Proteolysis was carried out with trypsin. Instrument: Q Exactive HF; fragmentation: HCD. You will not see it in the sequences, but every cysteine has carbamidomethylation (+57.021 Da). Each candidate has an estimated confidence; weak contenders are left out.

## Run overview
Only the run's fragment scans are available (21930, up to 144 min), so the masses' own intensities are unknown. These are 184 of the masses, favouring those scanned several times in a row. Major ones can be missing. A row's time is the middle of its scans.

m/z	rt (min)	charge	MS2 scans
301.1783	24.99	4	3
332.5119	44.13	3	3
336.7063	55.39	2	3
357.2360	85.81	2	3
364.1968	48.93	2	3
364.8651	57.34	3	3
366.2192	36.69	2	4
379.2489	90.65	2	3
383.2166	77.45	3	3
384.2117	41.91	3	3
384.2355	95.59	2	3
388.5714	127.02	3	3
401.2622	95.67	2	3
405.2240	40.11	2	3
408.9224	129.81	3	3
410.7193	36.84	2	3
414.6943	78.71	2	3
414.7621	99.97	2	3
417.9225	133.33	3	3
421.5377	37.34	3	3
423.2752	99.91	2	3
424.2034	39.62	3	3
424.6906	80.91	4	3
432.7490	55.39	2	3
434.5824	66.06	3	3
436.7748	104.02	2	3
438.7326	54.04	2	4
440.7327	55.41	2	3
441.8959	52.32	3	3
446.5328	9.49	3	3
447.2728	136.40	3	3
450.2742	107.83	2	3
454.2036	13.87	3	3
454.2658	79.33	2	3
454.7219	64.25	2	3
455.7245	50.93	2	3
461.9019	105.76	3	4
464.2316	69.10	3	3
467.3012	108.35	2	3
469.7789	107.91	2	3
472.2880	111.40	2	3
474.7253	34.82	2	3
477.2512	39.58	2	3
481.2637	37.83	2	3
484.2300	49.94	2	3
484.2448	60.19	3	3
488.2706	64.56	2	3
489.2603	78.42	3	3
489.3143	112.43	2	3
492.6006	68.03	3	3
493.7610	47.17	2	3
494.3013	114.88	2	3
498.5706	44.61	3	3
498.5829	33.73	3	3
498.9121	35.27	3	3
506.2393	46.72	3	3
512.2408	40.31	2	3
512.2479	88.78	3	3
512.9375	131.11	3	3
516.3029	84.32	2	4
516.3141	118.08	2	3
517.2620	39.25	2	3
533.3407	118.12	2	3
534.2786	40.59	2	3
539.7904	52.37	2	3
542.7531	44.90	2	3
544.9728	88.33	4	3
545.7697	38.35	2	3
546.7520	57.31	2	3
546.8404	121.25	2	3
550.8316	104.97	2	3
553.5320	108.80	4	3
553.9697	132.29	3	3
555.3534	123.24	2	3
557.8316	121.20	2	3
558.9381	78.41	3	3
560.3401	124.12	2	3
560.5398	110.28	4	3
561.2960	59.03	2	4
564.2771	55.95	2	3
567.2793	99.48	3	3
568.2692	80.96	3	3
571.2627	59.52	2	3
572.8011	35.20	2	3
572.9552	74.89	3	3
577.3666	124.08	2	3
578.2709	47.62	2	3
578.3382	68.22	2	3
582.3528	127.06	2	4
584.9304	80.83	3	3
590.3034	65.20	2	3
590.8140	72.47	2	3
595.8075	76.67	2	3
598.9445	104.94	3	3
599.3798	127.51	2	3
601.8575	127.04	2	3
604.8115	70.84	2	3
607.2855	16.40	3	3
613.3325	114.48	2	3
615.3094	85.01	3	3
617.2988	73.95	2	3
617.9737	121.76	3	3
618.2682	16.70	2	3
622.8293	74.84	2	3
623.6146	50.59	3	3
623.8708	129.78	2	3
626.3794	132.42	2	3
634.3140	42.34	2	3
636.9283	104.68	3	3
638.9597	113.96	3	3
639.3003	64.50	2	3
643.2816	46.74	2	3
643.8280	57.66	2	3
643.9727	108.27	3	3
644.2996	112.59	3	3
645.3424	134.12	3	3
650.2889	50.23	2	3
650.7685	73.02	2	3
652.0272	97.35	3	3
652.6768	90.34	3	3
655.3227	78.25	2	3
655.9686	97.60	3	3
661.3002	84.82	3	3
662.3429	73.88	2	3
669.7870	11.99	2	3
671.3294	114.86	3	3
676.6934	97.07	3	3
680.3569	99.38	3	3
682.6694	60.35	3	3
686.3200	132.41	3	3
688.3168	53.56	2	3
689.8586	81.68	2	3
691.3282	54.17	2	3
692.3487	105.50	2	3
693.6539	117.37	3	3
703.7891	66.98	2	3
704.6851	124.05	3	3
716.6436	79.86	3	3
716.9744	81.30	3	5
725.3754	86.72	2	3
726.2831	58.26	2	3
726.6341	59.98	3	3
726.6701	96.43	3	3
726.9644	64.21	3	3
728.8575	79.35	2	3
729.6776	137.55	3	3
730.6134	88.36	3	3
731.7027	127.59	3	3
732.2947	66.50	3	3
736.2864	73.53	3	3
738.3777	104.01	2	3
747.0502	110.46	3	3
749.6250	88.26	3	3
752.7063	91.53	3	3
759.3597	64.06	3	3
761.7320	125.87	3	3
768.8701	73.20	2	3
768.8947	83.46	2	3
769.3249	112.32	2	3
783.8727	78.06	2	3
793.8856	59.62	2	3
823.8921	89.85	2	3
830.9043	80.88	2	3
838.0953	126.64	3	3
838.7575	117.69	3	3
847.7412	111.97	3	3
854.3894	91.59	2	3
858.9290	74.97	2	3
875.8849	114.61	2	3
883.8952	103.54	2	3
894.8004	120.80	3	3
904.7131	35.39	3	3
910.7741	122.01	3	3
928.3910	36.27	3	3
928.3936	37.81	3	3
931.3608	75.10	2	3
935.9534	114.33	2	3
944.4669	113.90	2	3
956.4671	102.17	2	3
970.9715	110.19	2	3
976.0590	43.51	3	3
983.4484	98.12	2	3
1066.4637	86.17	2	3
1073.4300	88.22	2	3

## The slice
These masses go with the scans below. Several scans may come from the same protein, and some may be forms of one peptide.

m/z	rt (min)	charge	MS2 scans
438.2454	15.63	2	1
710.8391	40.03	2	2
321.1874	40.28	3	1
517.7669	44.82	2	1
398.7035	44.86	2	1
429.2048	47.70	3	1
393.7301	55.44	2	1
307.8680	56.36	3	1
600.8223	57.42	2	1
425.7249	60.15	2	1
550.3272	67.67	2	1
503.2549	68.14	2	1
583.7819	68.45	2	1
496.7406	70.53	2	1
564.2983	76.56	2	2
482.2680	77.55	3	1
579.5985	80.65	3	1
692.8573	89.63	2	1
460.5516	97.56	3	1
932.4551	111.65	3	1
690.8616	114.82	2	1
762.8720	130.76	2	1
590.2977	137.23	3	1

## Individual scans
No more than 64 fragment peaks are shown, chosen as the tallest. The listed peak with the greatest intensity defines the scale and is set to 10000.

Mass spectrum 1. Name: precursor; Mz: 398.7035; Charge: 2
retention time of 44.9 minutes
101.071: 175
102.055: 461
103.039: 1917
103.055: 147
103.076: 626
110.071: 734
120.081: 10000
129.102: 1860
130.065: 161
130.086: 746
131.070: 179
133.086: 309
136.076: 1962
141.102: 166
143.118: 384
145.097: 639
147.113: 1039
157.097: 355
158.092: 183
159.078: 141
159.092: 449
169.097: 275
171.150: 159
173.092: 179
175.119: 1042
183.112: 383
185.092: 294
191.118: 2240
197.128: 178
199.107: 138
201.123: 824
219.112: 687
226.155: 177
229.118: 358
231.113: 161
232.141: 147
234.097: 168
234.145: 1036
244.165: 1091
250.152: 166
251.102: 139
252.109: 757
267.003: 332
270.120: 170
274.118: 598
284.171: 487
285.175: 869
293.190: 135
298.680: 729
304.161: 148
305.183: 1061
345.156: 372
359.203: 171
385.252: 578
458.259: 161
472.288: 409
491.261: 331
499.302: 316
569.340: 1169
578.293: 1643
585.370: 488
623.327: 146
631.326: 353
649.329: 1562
Annotation:
147.11,y1 +K
234.15,y2 +S
305.18,y3 +A
491.26,y4 +W
578.29,y5 +S
649.33,y6 +A
219.11,b2 +FA
129.10,y1-H2O
130.09,y1-NH3
191.12,a2
159.08,internal AS
274.12,internal SW
345.16,internal ASW
120.08,imm F
159.09,imm W
Proposed peptide: FASWASK (very strong)

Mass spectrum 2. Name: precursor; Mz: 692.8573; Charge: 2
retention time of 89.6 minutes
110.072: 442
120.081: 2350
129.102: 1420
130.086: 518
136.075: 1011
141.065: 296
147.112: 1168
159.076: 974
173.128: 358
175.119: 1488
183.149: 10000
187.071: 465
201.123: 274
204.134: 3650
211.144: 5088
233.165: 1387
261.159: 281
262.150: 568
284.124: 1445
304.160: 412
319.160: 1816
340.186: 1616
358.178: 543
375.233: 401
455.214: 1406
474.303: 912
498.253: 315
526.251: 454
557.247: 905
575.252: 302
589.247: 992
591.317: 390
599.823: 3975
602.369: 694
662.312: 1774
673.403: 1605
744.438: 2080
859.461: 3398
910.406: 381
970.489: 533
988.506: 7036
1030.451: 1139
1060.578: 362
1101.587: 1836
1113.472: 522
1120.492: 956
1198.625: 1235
Annotation:
175.12,y1 +R
262.15,y2 +S
375.23,y3 +I
474.30,y4 +V
673.40,y6 +AQ
744.44,y7 +A
859.46,y8 +D
988.51,y9 +E
1101.59,y10 +I
599.82,y11++ +P
187.07,b2 +GE
284.12,b3 +P
526.25,b5 +IE
970.49,y9-H2O
591.32,y11-NH3++
159.08,a2
498.25,a5
173.13,internal IS-CO
183.15,internal PI-CO
201.12,internal IS
211.14,internal PI
340.19,internal EPI
455.21,internal PIED
Proposed peptide: GEPIEDAAQVISR (very strong)

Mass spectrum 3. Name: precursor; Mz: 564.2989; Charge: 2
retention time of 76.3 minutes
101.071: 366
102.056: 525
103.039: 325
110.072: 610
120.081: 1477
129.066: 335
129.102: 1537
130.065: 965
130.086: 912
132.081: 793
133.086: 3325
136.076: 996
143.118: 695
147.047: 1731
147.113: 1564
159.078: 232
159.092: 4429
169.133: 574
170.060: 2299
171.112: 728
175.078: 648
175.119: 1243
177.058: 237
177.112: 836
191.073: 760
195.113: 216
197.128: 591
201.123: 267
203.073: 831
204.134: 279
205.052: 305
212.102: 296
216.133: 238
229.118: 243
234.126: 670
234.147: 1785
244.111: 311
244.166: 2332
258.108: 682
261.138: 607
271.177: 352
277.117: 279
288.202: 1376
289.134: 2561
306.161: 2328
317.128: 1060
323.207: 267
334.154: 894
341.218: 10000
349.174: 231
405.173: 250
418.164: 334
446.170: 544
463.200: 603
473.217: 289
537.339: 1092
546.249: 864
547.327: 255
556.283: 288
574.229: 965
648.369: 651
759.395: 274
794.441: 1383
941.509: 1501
Annotation:
147.11,y1 +K
244.17,y2 +P
341.22,y3 +P
537.34,y5 +PV
794.44,y7 +EQ
941.51,y8 +F
334.15,b2 +WF
463.20,b3 +E
129.10,y1-H2O
130.09,y1-NH3
323.21,y3-H2O
648.37,y6-NH3
574.23,b4-NH3
306.16,a2
169.13,internal PV-CO
195.11,internal PP
197.13,internal PV
258.11,internal EQ
277.12,internal FE
101.07,imm Q
102.06,imm E
120.08,imm F
159.09,imm W
Proposed peptide: WFEQPVPPK (very strong)

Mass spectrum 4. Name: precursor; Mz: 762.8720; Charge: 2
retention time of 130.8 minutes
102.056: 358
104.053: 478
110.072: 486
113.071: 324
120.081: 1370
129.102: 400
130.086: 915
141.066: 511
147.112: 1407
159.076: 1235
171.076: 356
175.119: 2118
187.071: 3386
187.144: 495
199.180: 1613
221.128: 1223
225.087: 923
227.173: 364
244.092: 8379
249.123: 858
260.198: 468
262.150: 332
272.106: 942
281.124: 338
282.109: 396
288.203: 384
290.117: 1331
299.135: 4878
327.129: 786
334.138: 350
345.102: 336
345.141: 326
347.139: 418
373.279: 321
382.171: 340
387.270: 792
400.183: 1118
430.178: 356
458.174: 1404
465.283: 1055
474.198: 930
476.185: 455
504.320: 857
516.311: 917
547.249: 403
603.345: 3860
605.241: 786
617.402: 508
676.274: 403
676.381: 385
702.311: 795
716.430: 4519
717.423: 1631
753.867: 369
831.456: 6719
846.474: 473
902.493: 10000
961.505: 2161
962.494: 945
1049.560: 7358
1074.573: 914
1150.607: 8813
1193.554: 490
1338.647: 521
Annotation:
175.12,y1 +R
288.20,y2 +I
387.27,y3 +V
516.31,y4 +E
603.35,y5 +S
716.43,y6 +I
831.46,y7 +D
902.49,y8 +A
1049.56,y9 +F
1150.61,y10 +T
187.07,b2 +GE
244.09,b3 +G
476.19,b5 +MT
458.17,b5-H2O
605.24,b6-H2O
676.27,b7-H2O
159.08,a2
753.87,parent-H2O++
221.13,internal TF-CO
249.12,internal TF
272.11,internal GMT-H2O
290.12,internal GMT
334.14,internal FAD
102.06,imm E
104.05,imm M
120.08,imm F
Proposed peptide: GEGMTFADISEVIR (very strong)

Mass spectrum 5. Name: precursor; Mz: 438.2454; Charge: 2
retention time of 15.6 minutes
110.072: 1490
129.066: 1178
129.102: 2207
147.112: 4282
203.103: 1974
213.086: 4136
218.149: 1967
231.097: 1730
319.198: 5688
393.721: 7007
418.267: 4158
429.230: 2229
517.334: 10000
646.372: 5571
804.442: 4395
Annotation:
147.11,y1 +K
218.15,y2 +A
319.20,y3 +T
418.27,y4 +V
517.33,y5 +V
646.37,y6 +E
804.44,y8 +GT
129.07,b2 +AG
129.10,y1-H2O
393.72,y8-H2O++
203.10,internal TE-CO
213.09,internal TE-H2O
231.10,internal TE
Proposed peptide: AGTEVVTAK (very strong)

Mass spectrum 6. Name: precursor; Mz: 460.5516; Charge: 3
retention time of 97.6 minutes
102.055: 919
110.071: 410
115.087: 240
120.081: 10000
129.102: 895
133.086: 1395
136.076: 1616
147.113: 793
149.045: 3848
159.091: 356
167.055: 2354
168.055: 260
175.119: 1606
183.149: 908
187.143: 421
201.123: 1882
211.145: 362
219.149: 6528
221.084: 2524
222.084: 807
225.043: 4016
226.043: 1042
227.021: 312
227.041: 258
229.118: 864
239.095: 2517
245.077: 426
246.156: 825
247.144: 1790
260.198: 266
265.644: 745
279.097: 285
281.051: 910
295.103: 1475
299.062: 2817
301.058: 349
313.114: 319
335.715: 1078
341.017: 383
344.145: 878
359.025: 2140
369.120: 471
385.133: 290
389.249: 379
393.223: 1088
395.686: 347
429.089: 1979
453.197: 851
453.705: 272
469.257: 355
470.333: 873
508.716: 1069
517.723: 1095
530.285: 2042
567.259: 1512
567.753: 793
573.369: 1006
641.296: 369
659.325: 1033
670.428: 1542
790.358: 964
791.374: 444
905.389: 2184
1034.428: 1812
Annotation: no assignments
Proposed peptide: unidentified

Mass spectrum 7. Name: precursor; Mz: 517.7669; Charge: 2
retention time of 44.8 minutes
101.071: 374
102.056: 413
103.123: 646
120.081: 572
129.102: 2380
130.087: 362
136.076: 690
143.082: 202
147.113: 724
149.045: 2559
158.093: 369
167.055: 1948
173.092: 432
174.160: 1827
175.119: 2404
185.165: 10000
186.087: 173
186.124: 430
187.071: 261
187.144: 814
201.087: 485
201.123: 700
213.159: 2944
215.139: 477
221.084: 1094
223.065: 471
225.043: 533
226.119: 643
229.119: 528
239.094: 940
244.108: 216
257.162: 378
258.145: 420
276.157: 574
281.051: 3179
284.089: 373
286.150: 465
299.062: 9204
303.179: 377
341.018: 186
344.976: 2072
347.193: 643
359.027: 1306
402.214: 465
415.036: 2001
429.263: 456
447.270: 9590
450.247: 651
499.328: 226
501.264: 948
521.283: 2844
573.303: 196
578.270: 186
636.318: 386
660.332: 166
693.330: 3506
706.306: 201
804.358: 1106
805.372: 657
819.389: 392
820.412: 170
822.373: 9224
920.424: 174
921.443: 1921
Annotation:
175.12,y1 +R
303.18,y2 +Q
450.25,y3 +F
521.28,y4 +A
693.33,y6 +GD
822.37,y7 +E
921.44,y8 +V
213.16,b2 +IV
158.09,y1-NH3
286.15,y2-NH3
804.36,y7-H2O
185.17,a2
187.07,internal EG
201.12,internal VE-CO
229.12,internal VE
101.07,imm Q
102.06,imm E
120.08,imm F
Proposed peptide: IVEGDAFQR (very strong)

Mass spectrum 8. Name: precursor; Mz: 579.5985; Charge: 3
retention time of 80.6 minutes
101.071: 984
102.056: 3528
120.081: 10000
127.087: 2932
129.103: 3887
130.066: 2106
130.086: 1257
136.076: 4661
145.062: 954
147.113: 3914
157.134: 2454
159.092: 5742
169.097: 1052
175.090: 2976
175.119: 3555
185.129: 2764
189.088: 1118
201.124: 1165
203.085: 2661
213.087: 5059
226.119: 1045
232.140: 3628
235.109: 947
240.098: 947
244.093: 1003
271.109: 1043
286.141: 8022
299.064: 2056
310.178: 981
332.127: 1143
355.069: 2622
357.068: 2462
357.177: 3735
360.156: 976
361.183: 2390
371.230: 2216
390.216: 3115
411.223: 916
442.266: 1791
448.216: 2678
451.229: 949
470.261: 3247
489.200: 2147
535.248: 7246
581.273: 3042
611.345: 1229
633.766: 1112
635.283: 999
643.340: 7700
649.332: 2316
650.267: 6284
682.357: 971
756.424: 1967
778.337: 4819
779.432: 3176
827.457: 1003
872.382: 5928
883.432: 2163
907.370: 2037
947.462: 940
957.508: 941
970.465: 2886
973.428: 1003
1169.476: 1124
Annotation:
175.12,y1 +R
232.14,y2 +G
361.18,y3 +E
448.22,y4 +S
535.25,y5 +S
650.27,y6 +D
778.34,y7 +Q
907.37,y8 +E
1169.48,y10 +DF
633.77,y11++ +P
286.14,b3 +LGD
470.26,b5 +IA
442.27,a5
357.18,internal GDIA
360.16,internal PDF
489.20,internal PDFE
101.07,imm Q
102.06,imm E
120.08,imm F
Proposed peptide: LGDIAPDFEQDSSEGR picked at isotope +1 (very strong)

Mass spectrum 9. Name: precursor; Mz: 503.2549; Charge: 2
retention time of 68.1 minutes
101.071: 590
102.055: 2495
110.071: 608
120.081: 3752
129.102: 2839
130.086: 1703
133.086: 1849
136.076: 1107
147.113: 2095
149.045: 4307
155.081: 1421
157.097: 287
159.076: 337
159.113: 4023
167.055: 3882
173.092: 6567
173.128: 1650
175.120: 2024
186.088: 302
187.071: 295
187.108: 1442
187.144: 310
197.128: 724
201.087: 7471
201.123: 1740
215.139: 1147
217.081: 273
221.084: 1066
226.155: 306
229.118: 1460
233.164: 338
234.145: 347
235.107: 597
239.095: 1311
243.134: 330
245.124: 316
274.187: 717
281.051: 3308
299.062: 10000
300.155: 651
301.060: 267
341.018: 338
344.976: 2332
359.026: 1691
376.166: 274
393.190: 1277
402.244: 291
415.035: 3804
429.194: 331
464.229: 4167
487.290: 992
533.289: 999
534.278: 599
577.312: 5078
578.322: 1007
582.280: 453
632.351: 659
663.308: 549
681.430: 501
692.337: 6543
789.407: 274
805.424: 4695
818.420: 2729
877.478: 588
Annotation:
175.12,y1 +R
393.19,y3 +MS
464.23,y4 +A
577.31,y5 +L
692.34,y6 +D
805.42,y7 +I
201.09,b2 +AE
429.19,b4 +ID
245.12,y2-NH3
376.17,y3-NH3
173.09,a2
300.16,internal DLA
102.06,imm E
Proposed peptide: AEIDLAMSR (very strong)

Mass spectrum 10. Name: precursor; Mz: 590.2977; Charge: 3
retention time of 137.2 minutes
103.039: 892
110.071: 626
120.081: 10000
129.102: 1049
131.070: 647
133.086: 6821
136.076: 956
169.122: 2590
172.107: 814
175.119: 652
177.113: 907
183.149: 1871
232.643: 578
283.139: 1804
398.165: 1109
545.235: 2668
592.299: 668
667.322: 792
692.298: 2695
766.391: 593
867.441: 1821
Annotation:
667.32,y5
766.39,y6 +V
867.44,y7 +T
283.14,b3 +PGQ
398.17,b4 +D
545.24,b5 +F
692.30,b6 +F
129.10,y1-H2O
120.08,imm F
136.08,imm Y
Proposed peptide: PGQDFFPLTVDYIEK (very strong)

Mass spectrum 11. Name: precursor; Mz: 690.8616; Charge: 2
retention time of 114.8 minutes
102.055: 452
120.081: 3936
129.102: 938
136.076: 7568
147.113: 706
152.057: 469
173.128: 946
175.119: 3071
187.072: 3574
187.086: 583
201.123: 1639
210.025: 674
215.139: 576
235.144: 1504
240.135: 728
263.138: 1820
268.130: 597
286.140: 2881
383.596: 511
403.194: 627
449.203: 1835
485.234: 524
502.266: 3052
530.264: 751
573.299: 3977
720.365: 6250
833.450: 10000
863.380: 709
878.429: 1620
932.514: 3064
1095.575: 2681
Annotation:
175.12,y1 +R
502.27,y4 +PTE
573.30,y5 +A
720.37,y6 +F
833.45,y7 +L
932.51,y8 +V
1095.58,y9 +Y
187.07,b2 +EG
286.14,b3 +V
449.20,b4 +Y
485.23,y4-NH3
268.13,b3-H2O
530.26,b5-H2O
102.06,a1
235.14,internal VY-CO
263.14,internal VY
120.08,imm F
136.08,imm Y
Proposed peptide: EGVYVLFAPTER (very strong)

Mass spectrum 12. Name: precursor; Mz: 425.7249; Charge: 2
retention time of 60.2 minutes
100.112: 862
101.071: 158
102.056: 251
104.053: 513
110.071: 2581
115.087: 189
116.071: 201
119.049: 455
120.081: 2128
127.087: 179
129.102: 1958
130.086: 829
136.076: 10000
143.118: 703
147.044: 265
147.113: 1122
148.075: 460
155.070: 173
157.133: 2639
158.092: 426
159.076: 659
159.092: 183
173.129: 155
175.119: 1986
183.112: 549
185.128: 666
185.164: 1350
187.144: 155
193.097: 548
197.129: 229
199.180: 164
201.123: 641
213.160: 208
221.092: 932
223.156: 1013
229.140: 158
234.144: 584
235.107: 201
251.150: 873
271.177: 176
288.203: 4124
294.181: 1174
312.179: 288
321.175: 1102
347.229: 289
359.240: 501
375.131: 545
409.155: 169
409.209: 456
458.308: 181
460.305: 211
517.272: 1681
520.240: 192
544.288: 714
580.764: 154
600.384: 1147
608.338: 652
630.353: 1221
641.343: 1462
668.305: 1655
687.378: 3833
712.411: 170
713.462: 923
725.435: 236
Annotation:
175.12,y1 +R
288.20,y2 +L
517.27,y4 +ND
630.35,y5 +I
687.38,y6 +G
221.09,b2 +YG
158.09,y1-NH3
271.18,y2-NH3
193.10,a2
136.08,imm Y
Proposed peptide: YGINDLR (very strong)

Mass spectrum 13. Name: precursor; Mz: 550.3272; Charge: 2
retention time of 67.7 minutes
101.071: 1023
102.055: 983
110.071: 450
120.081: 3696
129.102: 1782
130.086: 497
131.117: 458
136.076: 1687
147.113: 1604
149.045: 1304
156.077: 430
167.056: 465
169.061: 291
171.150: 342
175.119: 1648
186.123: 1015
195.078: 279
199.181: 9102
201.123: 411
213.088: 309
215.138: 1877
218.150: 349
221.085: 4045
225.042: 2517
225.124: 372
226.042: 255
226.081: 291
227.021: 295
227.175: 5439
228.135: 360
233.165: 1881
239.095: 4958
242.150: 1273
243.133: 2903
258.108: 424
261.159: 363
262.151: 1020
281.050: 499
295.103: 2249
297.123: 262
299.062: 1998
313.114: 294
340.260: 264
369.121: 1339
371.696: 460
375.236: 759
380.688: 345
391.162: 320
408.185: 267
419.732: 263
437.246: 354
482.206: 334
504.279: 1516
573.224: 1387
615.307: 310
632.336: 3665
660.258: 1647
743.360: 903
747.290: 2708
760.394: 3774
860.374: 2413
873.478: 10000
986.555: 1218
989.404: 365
Annotation:
175.12,y1 +R
262.15,y2 +S
375.24,y3 +I
504.28,y4 +E
632.34,y5 +Q
760.39,y6 +Q
873.48,y7 +L
437.25,y7++
986.56,y8 +I
227.18,b2 +II
340.26,b3 +L
615.31,y5-NH3
371.70,y6-H2O++
199.18,a2
201.12,internal IS
215.14,internal EI-CO
225.12,internal EI-H2O
242.15,internal LQ
243.13,internal EI
258.11,internal QE
101.07,imm Q
102.06,imm E
Proposed peptide: IILQQEISR (very strong)

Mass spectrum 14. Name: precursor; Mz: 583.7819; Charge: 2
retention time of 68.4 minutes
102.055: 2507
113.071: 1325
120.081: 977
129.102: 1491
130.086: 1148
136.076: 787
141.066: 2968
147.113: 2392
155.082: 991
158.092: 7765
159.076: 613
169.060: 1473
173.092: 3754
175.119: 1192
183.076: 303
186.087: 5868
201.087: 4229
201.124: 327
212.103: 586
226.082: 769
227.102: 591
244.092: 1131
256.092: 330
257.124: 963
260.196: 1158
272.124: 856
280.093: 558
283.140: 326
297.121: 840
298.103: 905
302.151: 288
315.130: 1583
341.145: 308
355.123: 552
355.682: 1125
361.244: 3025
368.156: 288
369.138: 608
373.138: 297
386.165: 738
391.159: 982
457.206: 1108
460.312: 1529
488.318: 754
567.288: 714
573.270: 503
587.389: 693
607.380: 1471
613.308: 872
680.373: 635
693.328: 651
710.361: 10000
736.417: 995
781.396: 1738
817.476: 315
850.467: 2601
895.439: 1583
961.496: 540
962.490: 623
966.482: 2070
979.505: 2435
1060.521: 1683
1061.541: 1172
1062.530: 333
Annotation:
175.12,y1 +R
613.31,y5
710.36,y6 +P
355.68,y6++
781.40,y7 +A
895.44,y8 +N
966.48,y9 +A
201.09,b2 +AE
272.12,b3 +A
386.17,b4 +N
457.21,b5 +A
158.09,y1-NH3
693.33,y6-NH3
183.08,b2-H2O
368.16,b4-H2O
369.14,b4-NH3
173.09,a2
155.08,internal PG
186.09,internal AN
257.12,internal ANA
283.14,internal NAP
297.12,internal EAN-H2O
302.15,internal PGF
315.13,internal EAN
102.06,imm E
120.08,imm F
Proposed peptide: AEANAPGFFSR (very strong)

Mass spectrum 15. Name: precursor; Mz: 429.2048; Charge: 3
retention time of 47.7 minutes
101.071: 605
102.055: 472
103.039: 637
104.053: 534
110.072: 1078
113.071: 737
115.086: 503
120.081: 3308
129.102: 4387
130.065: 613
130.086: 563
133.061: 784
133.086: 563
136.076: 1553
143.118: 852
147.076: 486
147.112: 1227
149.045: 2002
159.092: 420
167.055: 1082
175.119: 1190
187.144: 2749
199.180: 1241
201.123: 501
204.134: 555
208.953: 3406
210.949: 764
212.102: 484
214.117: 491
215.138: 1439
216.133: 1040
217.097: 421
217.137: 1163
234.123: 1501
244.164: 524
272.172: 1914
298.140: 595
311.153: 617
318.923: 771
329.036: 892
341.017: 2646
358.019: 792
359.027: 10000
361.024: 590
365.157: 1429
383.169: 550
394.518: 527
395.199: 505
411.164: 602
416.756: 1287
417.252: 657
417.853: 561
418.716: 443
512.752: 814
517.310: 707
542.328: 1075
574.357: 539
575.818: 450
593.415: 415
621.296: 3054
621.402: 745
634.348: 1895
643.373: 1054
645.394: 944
Annotation:
175.12,y1 +R
395.20,y3 +GY
621.30,y5 +PE
311.15,y5++
418.72,y7++ +SK
512.75,y9++ +GM
234.12,a2
102.06,imm E
104.05,imm M
120.08,imm F
136.08,imm Y
Proposed peptide: NFGMSKPEGYR (very strong)

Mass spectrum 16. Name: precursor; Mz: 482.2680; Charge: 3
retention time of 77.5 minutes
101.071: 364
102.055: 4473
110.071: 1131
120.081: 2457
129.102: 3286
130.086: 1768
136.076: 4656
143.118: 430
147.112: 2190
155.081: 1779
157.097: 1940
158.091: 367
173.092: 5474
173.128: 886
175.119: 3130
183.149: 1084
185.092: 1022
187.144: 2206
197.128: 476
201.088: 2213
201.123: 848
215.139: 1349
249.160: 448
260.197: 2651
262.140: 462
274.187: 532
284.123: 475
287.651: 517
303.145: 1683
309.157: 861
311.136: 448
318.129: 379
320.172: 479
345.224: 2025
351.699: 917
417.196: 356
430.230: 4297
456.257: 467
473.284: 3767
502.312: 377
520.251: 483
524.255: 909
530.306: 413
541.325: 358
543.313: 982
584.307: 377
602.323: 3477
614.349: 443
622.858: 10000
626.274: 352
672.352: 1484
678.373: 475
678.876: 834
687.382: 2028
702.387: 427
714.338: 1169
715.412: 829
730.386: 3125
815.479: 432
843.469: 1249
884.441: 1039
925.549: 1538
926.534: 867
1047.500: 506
Annotation:
175.12,y1 +R
274.19,y2 +V
345.22,y3 +A
473.28,y4 +Q
602.32,y5 +E
715.41,y6 +L
925.55,y8 +PL
541.33,y9++ +R
622.86,y10++ +Y
687.38,y11++ +E
201.09,b2 +AE
520.25,b4 +YR
309.16,b5++ +P
730.39,b6 +L
843.47,b7 +L
158.09,y1-NH3
456.26,y4-NH3
584.31,y5-H2O
614.35,y10-NH3++
678.37,y11-H2O++
678.88,y11-NH3++
173.09,a2
815.48,a7
320.17,internal YR
530.31,internal YRPL
101.07,imm Q
102.06,imm E
136.08,imm Y
Proposed peptide: AEYRPLLEQAVR (very strong)

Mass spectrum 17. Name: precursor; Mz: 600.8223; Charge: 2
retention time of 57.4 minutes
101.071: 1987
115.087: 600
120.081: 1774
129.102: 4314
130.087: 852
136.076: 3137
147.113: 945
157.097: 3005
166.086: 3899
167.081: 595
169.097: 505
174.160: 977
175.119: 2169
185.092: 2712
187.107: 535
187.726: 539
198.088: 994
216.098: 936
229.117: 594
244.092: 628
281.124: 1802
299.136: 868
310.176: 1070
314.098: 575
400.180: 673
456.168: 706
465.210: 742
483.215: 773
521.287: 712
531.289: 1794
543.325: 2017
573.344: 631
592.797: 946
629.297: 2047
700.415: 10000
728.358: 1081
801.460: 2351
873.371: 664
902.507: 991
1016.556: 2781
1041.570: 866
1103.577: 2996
Annotation:
175.12,y1 +R
700.42,y6
801.46,y7 +T
902.51,y8 +T
1016.56,y9 +N
1103.58,y10 +S
185.09,b2 +PS
299.14,b3 +N
400.18,b4 +T
167.08,b2-H2O
281.12,b3-H2O
483.22,b5-H2O
157.10,a2
198.09,internal NT-H2O
216.10,internal NT
Proposed peptide: PSNTTPVVVMR (very strong)

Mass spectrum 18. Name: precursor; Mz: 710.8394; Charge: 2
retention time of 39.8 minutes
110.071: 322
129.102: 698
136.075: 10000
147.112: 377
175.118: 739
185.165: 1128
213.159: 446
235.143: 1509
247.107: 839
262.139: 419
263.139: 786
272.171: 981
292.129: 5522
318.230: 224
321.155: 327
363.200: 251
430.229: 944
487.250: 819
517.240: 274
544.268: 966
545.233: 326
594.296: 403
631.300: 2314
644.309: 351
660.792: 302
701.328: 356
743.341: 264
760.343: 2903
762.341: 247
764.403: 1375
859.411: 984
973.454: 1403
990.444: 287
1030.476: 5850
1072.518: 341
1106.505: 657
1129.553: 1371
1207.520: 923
Annotation:
147.11,y1 +K
262.14,y2 +D
430.23,y4 +PA
487.25,y5 +G
544.27,y6 +G
631.30,y7 +S
760.34,y8 +E
859.41,y9 +V
973.45,y10 +N
1030.48,y11 +G
1129.55,y12 +V
292.13,b3 +GAY
129.10,y1-H2O
545.23,b6-NH3
235.14,internal YV-CO
263.14,internal YV
136.08,imm Y
Proposed peptide: GAYVGNVESGGPADK (very strong)

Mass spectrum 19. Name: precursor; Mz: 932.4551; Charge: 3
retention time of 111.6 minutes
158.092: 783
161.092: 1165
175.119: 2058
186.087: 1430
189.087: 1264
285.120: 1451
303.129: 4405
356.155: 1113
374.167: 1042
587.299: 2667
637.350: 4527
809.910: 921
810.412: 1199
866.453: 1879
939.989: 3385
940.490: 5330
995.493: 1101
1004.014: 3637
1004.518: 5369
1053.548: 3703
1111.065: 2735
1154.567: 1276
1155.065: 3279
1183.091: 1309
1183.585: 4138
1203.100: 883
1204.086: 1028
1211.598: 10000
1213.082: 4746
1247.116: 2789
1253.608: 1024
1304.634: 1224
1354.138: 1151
Annotation:
175.12,y1 +R
637.35,y11++
809.91,y14++ +ETN[+0.9840]
866.45,y15++ +L
939.99,y16++ +F
1004.01,y17++ +Q
1053.55,y18++ +V
1111.07,y19++ +D
1154.57,y20++ +S
1183.09,y21++ +G
1211.60,y22++ +G
1247.12,y23++ +A
189.09,b2 +TS
303.13,b3 +N
374.17,b4 +A
158.09,y1-NH3
995.49,y17-NH3++
1203.10,y22-NH3++
285.12,b3-H2O
356.16,b4-H2O
161.09,a2
186.09,internal NA
810.41,y14++ iso1
940.49,y16++ iso1
1004.52,y17++ iso1
1155.07,y20++ iso1
Proposed peptide: TSNAGGSDVQFLETN[+0.9840]GRPVYQVVAER (very strong)

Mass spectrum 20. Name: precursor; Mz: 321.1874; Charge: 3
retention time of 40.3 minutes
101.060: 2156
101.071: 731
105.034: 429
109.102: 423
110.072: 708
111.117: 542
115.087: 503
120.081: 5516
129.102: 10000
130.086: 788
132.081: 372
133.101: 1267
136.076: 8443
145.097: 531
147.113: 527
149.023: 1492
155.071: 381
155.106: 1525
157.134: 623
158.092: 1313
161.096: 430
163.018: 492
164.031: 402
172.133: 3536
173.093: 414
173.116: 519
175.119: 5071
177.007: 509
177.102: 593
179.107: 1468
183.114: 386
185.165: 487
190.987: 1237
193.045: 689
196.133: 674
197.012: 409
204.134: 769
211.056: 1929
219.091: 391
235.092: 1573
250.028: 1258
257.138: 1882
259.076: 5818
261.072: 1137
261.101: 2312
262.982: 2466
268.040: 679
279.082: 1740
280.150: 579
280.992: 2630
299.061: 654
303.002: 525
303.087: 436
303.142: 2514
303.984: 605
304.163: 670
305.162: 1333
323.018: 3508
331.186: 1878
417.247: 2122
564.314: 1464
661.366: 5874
Annotation:
175.12,y1 +R
304.16,y2 +E
417.25,y3 +L
564.31,y4 +F
661.37,y5 +P
331.19,y5++
173.09,b2 +TA
158.09,y1-NH3
145.10,a2
120.08,imm F
Proposed peptide: TAKPFLER (very strong)

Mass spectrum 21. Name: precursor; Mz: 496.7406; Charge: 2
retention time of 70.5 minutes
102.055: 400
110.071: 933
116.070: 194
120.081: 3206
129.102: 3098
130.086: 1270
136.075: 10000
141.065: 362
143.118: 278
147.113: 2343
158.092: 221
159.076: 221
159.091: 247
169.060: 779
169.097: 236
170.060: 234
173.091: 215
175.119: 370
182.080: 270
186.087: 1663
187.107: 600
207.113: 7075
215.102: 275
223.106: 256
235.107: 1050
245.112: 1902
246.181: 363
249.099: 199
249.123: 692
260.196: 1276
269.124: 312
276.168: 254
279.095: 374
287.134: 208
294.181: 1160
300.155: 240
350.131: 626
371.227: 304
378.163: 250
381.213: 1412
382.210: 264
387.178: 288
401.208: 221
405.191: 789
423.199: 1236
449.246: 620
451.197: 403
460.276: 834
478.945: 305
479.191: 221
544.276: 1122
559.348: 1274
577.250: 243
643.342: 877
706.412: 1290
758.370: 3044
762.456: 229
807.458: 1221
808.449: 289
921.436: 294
Annotation:
147.11,y1 +K
294.18,y2 +F
381.21,y3 +S
544.28,y4 +Y
643.34,y5 +V
758.37,y6 +D
921.44,y7 +Y
235.11,b2 +AY
350.13,b3 +D
129.10,y1-H2O
130.09,y1-NH3
276.17,y2-H2O
207.11,a2
187.11,internal DV-CO
215.10,internal DV
279.10,internal YD
378.16,internal YDV
120.08,imm F
136.08,imm Y
Proposed peptide: AYDVYSFK (very strong)

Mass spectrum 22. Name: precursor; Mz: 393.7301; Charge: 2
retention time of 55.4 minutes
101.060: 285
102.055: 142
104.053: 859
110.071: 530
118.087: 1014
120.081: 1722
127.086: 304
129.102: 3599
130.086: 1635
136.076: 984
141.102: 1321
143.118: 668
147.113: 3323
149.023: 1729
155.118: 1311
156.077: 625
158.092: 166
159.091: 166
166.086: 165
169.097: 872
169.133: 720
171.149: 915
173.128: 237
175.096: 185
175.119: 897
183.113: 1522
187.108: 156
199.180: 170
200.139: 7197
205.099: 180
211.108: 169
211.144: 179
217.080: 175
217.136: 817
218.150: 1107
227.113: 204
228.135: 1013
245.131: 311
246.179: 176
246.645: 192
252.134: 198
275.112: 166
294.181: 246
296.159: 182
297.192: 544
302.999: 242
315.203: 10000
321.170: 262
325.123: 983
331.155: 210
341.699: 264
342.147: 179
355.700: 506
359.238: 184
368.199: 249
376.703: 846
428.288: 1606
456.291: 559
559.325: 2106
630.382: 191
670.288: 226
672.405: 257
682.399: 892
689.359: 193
Annotation:
147.11,y1 +K
218.15,y2 +A
315.20,y3 +P
428.29,y4 +I
559.33,y5 +M
228.14,b2 +NL
129.10,y1-H2O
130.09,y1-NH3
297.19,y3-H2O
211.11,b2-NH3
342.15,b3-NH3
200.14,a2
141.10,internal PA-CO
169.10,internal PA
211.14,internal IP
217.14,internal LM-CO
245.13,internal LM
104.05,imm M
Proposed peptide: NLMIPAK (very strong)

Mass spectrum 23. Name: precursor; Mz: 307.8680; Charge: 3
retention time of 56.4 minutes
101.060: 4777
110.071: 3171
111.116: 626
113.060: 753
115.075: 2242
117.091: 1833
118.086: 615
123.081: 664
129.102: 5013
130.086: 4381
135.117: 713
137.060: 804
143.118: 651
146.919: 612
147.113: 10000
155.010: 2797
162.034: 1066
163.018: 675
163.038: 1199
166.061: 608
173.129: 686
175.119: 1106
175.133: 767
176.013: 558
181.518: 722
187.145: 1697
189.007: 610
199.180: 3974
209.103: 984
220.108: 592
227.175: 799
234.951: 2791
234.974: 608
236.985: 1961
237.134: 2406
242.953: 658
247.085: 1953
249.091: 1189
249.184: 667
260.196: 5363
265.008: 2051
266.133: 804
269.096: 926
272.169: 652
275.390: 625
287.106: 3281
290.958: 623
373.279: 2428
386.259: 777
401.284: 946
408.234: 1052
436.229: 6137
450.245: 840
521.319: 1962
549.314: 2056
Annotation:
147.11,y1 +K
260.20,y2 +I
373.28,y3 +I
187.15,y3++
237.13,b2 +VH
436.23,b5 +AAG
549.31,b6 +L
129.10,y1-H2O
130.09,y1-NH3
408.23,a5
521.32,a6
110.07,imm H
Proposed peptide: VHAAGLIIK (very strong)

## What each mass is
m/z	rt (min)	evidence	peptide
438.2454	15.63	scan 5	AGTEVVTAK
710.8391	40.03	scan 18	GAYVGNVESGGPADK
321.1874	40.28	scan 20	TAKPFLER
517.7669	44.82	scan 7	IVEGDAFQR
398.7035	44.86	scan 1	FASWASK
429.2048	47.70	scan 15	NFGMSKPEGYR
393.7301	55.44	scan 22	NLMIPAK
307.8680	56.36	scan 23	VHAAGLIIK
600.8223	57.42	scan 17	PSNTTPVVVMR
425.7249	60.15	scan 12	YGINDLR
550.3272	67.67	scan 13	IILQQEISR
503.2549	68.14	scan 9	AEIDLAMSR
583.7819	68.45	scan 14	AEANAPGFFSR
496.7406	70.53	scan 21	AYDVYSFK
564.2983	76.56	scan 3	WFEQPVPPK
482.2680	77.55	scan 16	AEYRPLLEQAVR
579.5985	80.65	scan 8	LGDIAPDFEQDSSEGR picked at isotope +1
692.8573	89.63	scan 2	GEPIEDAAQVISR
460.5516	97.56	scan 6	unassigned
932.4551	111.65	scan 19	TSNAGGSDVQFLETN[+0.9840]GRPVYQVVAER
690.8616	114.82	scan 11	EGVYVLFAPTER
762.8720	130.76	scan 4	GEGMTFADISEVIR
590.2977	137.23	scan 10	PGQDFFPLTVDYIEK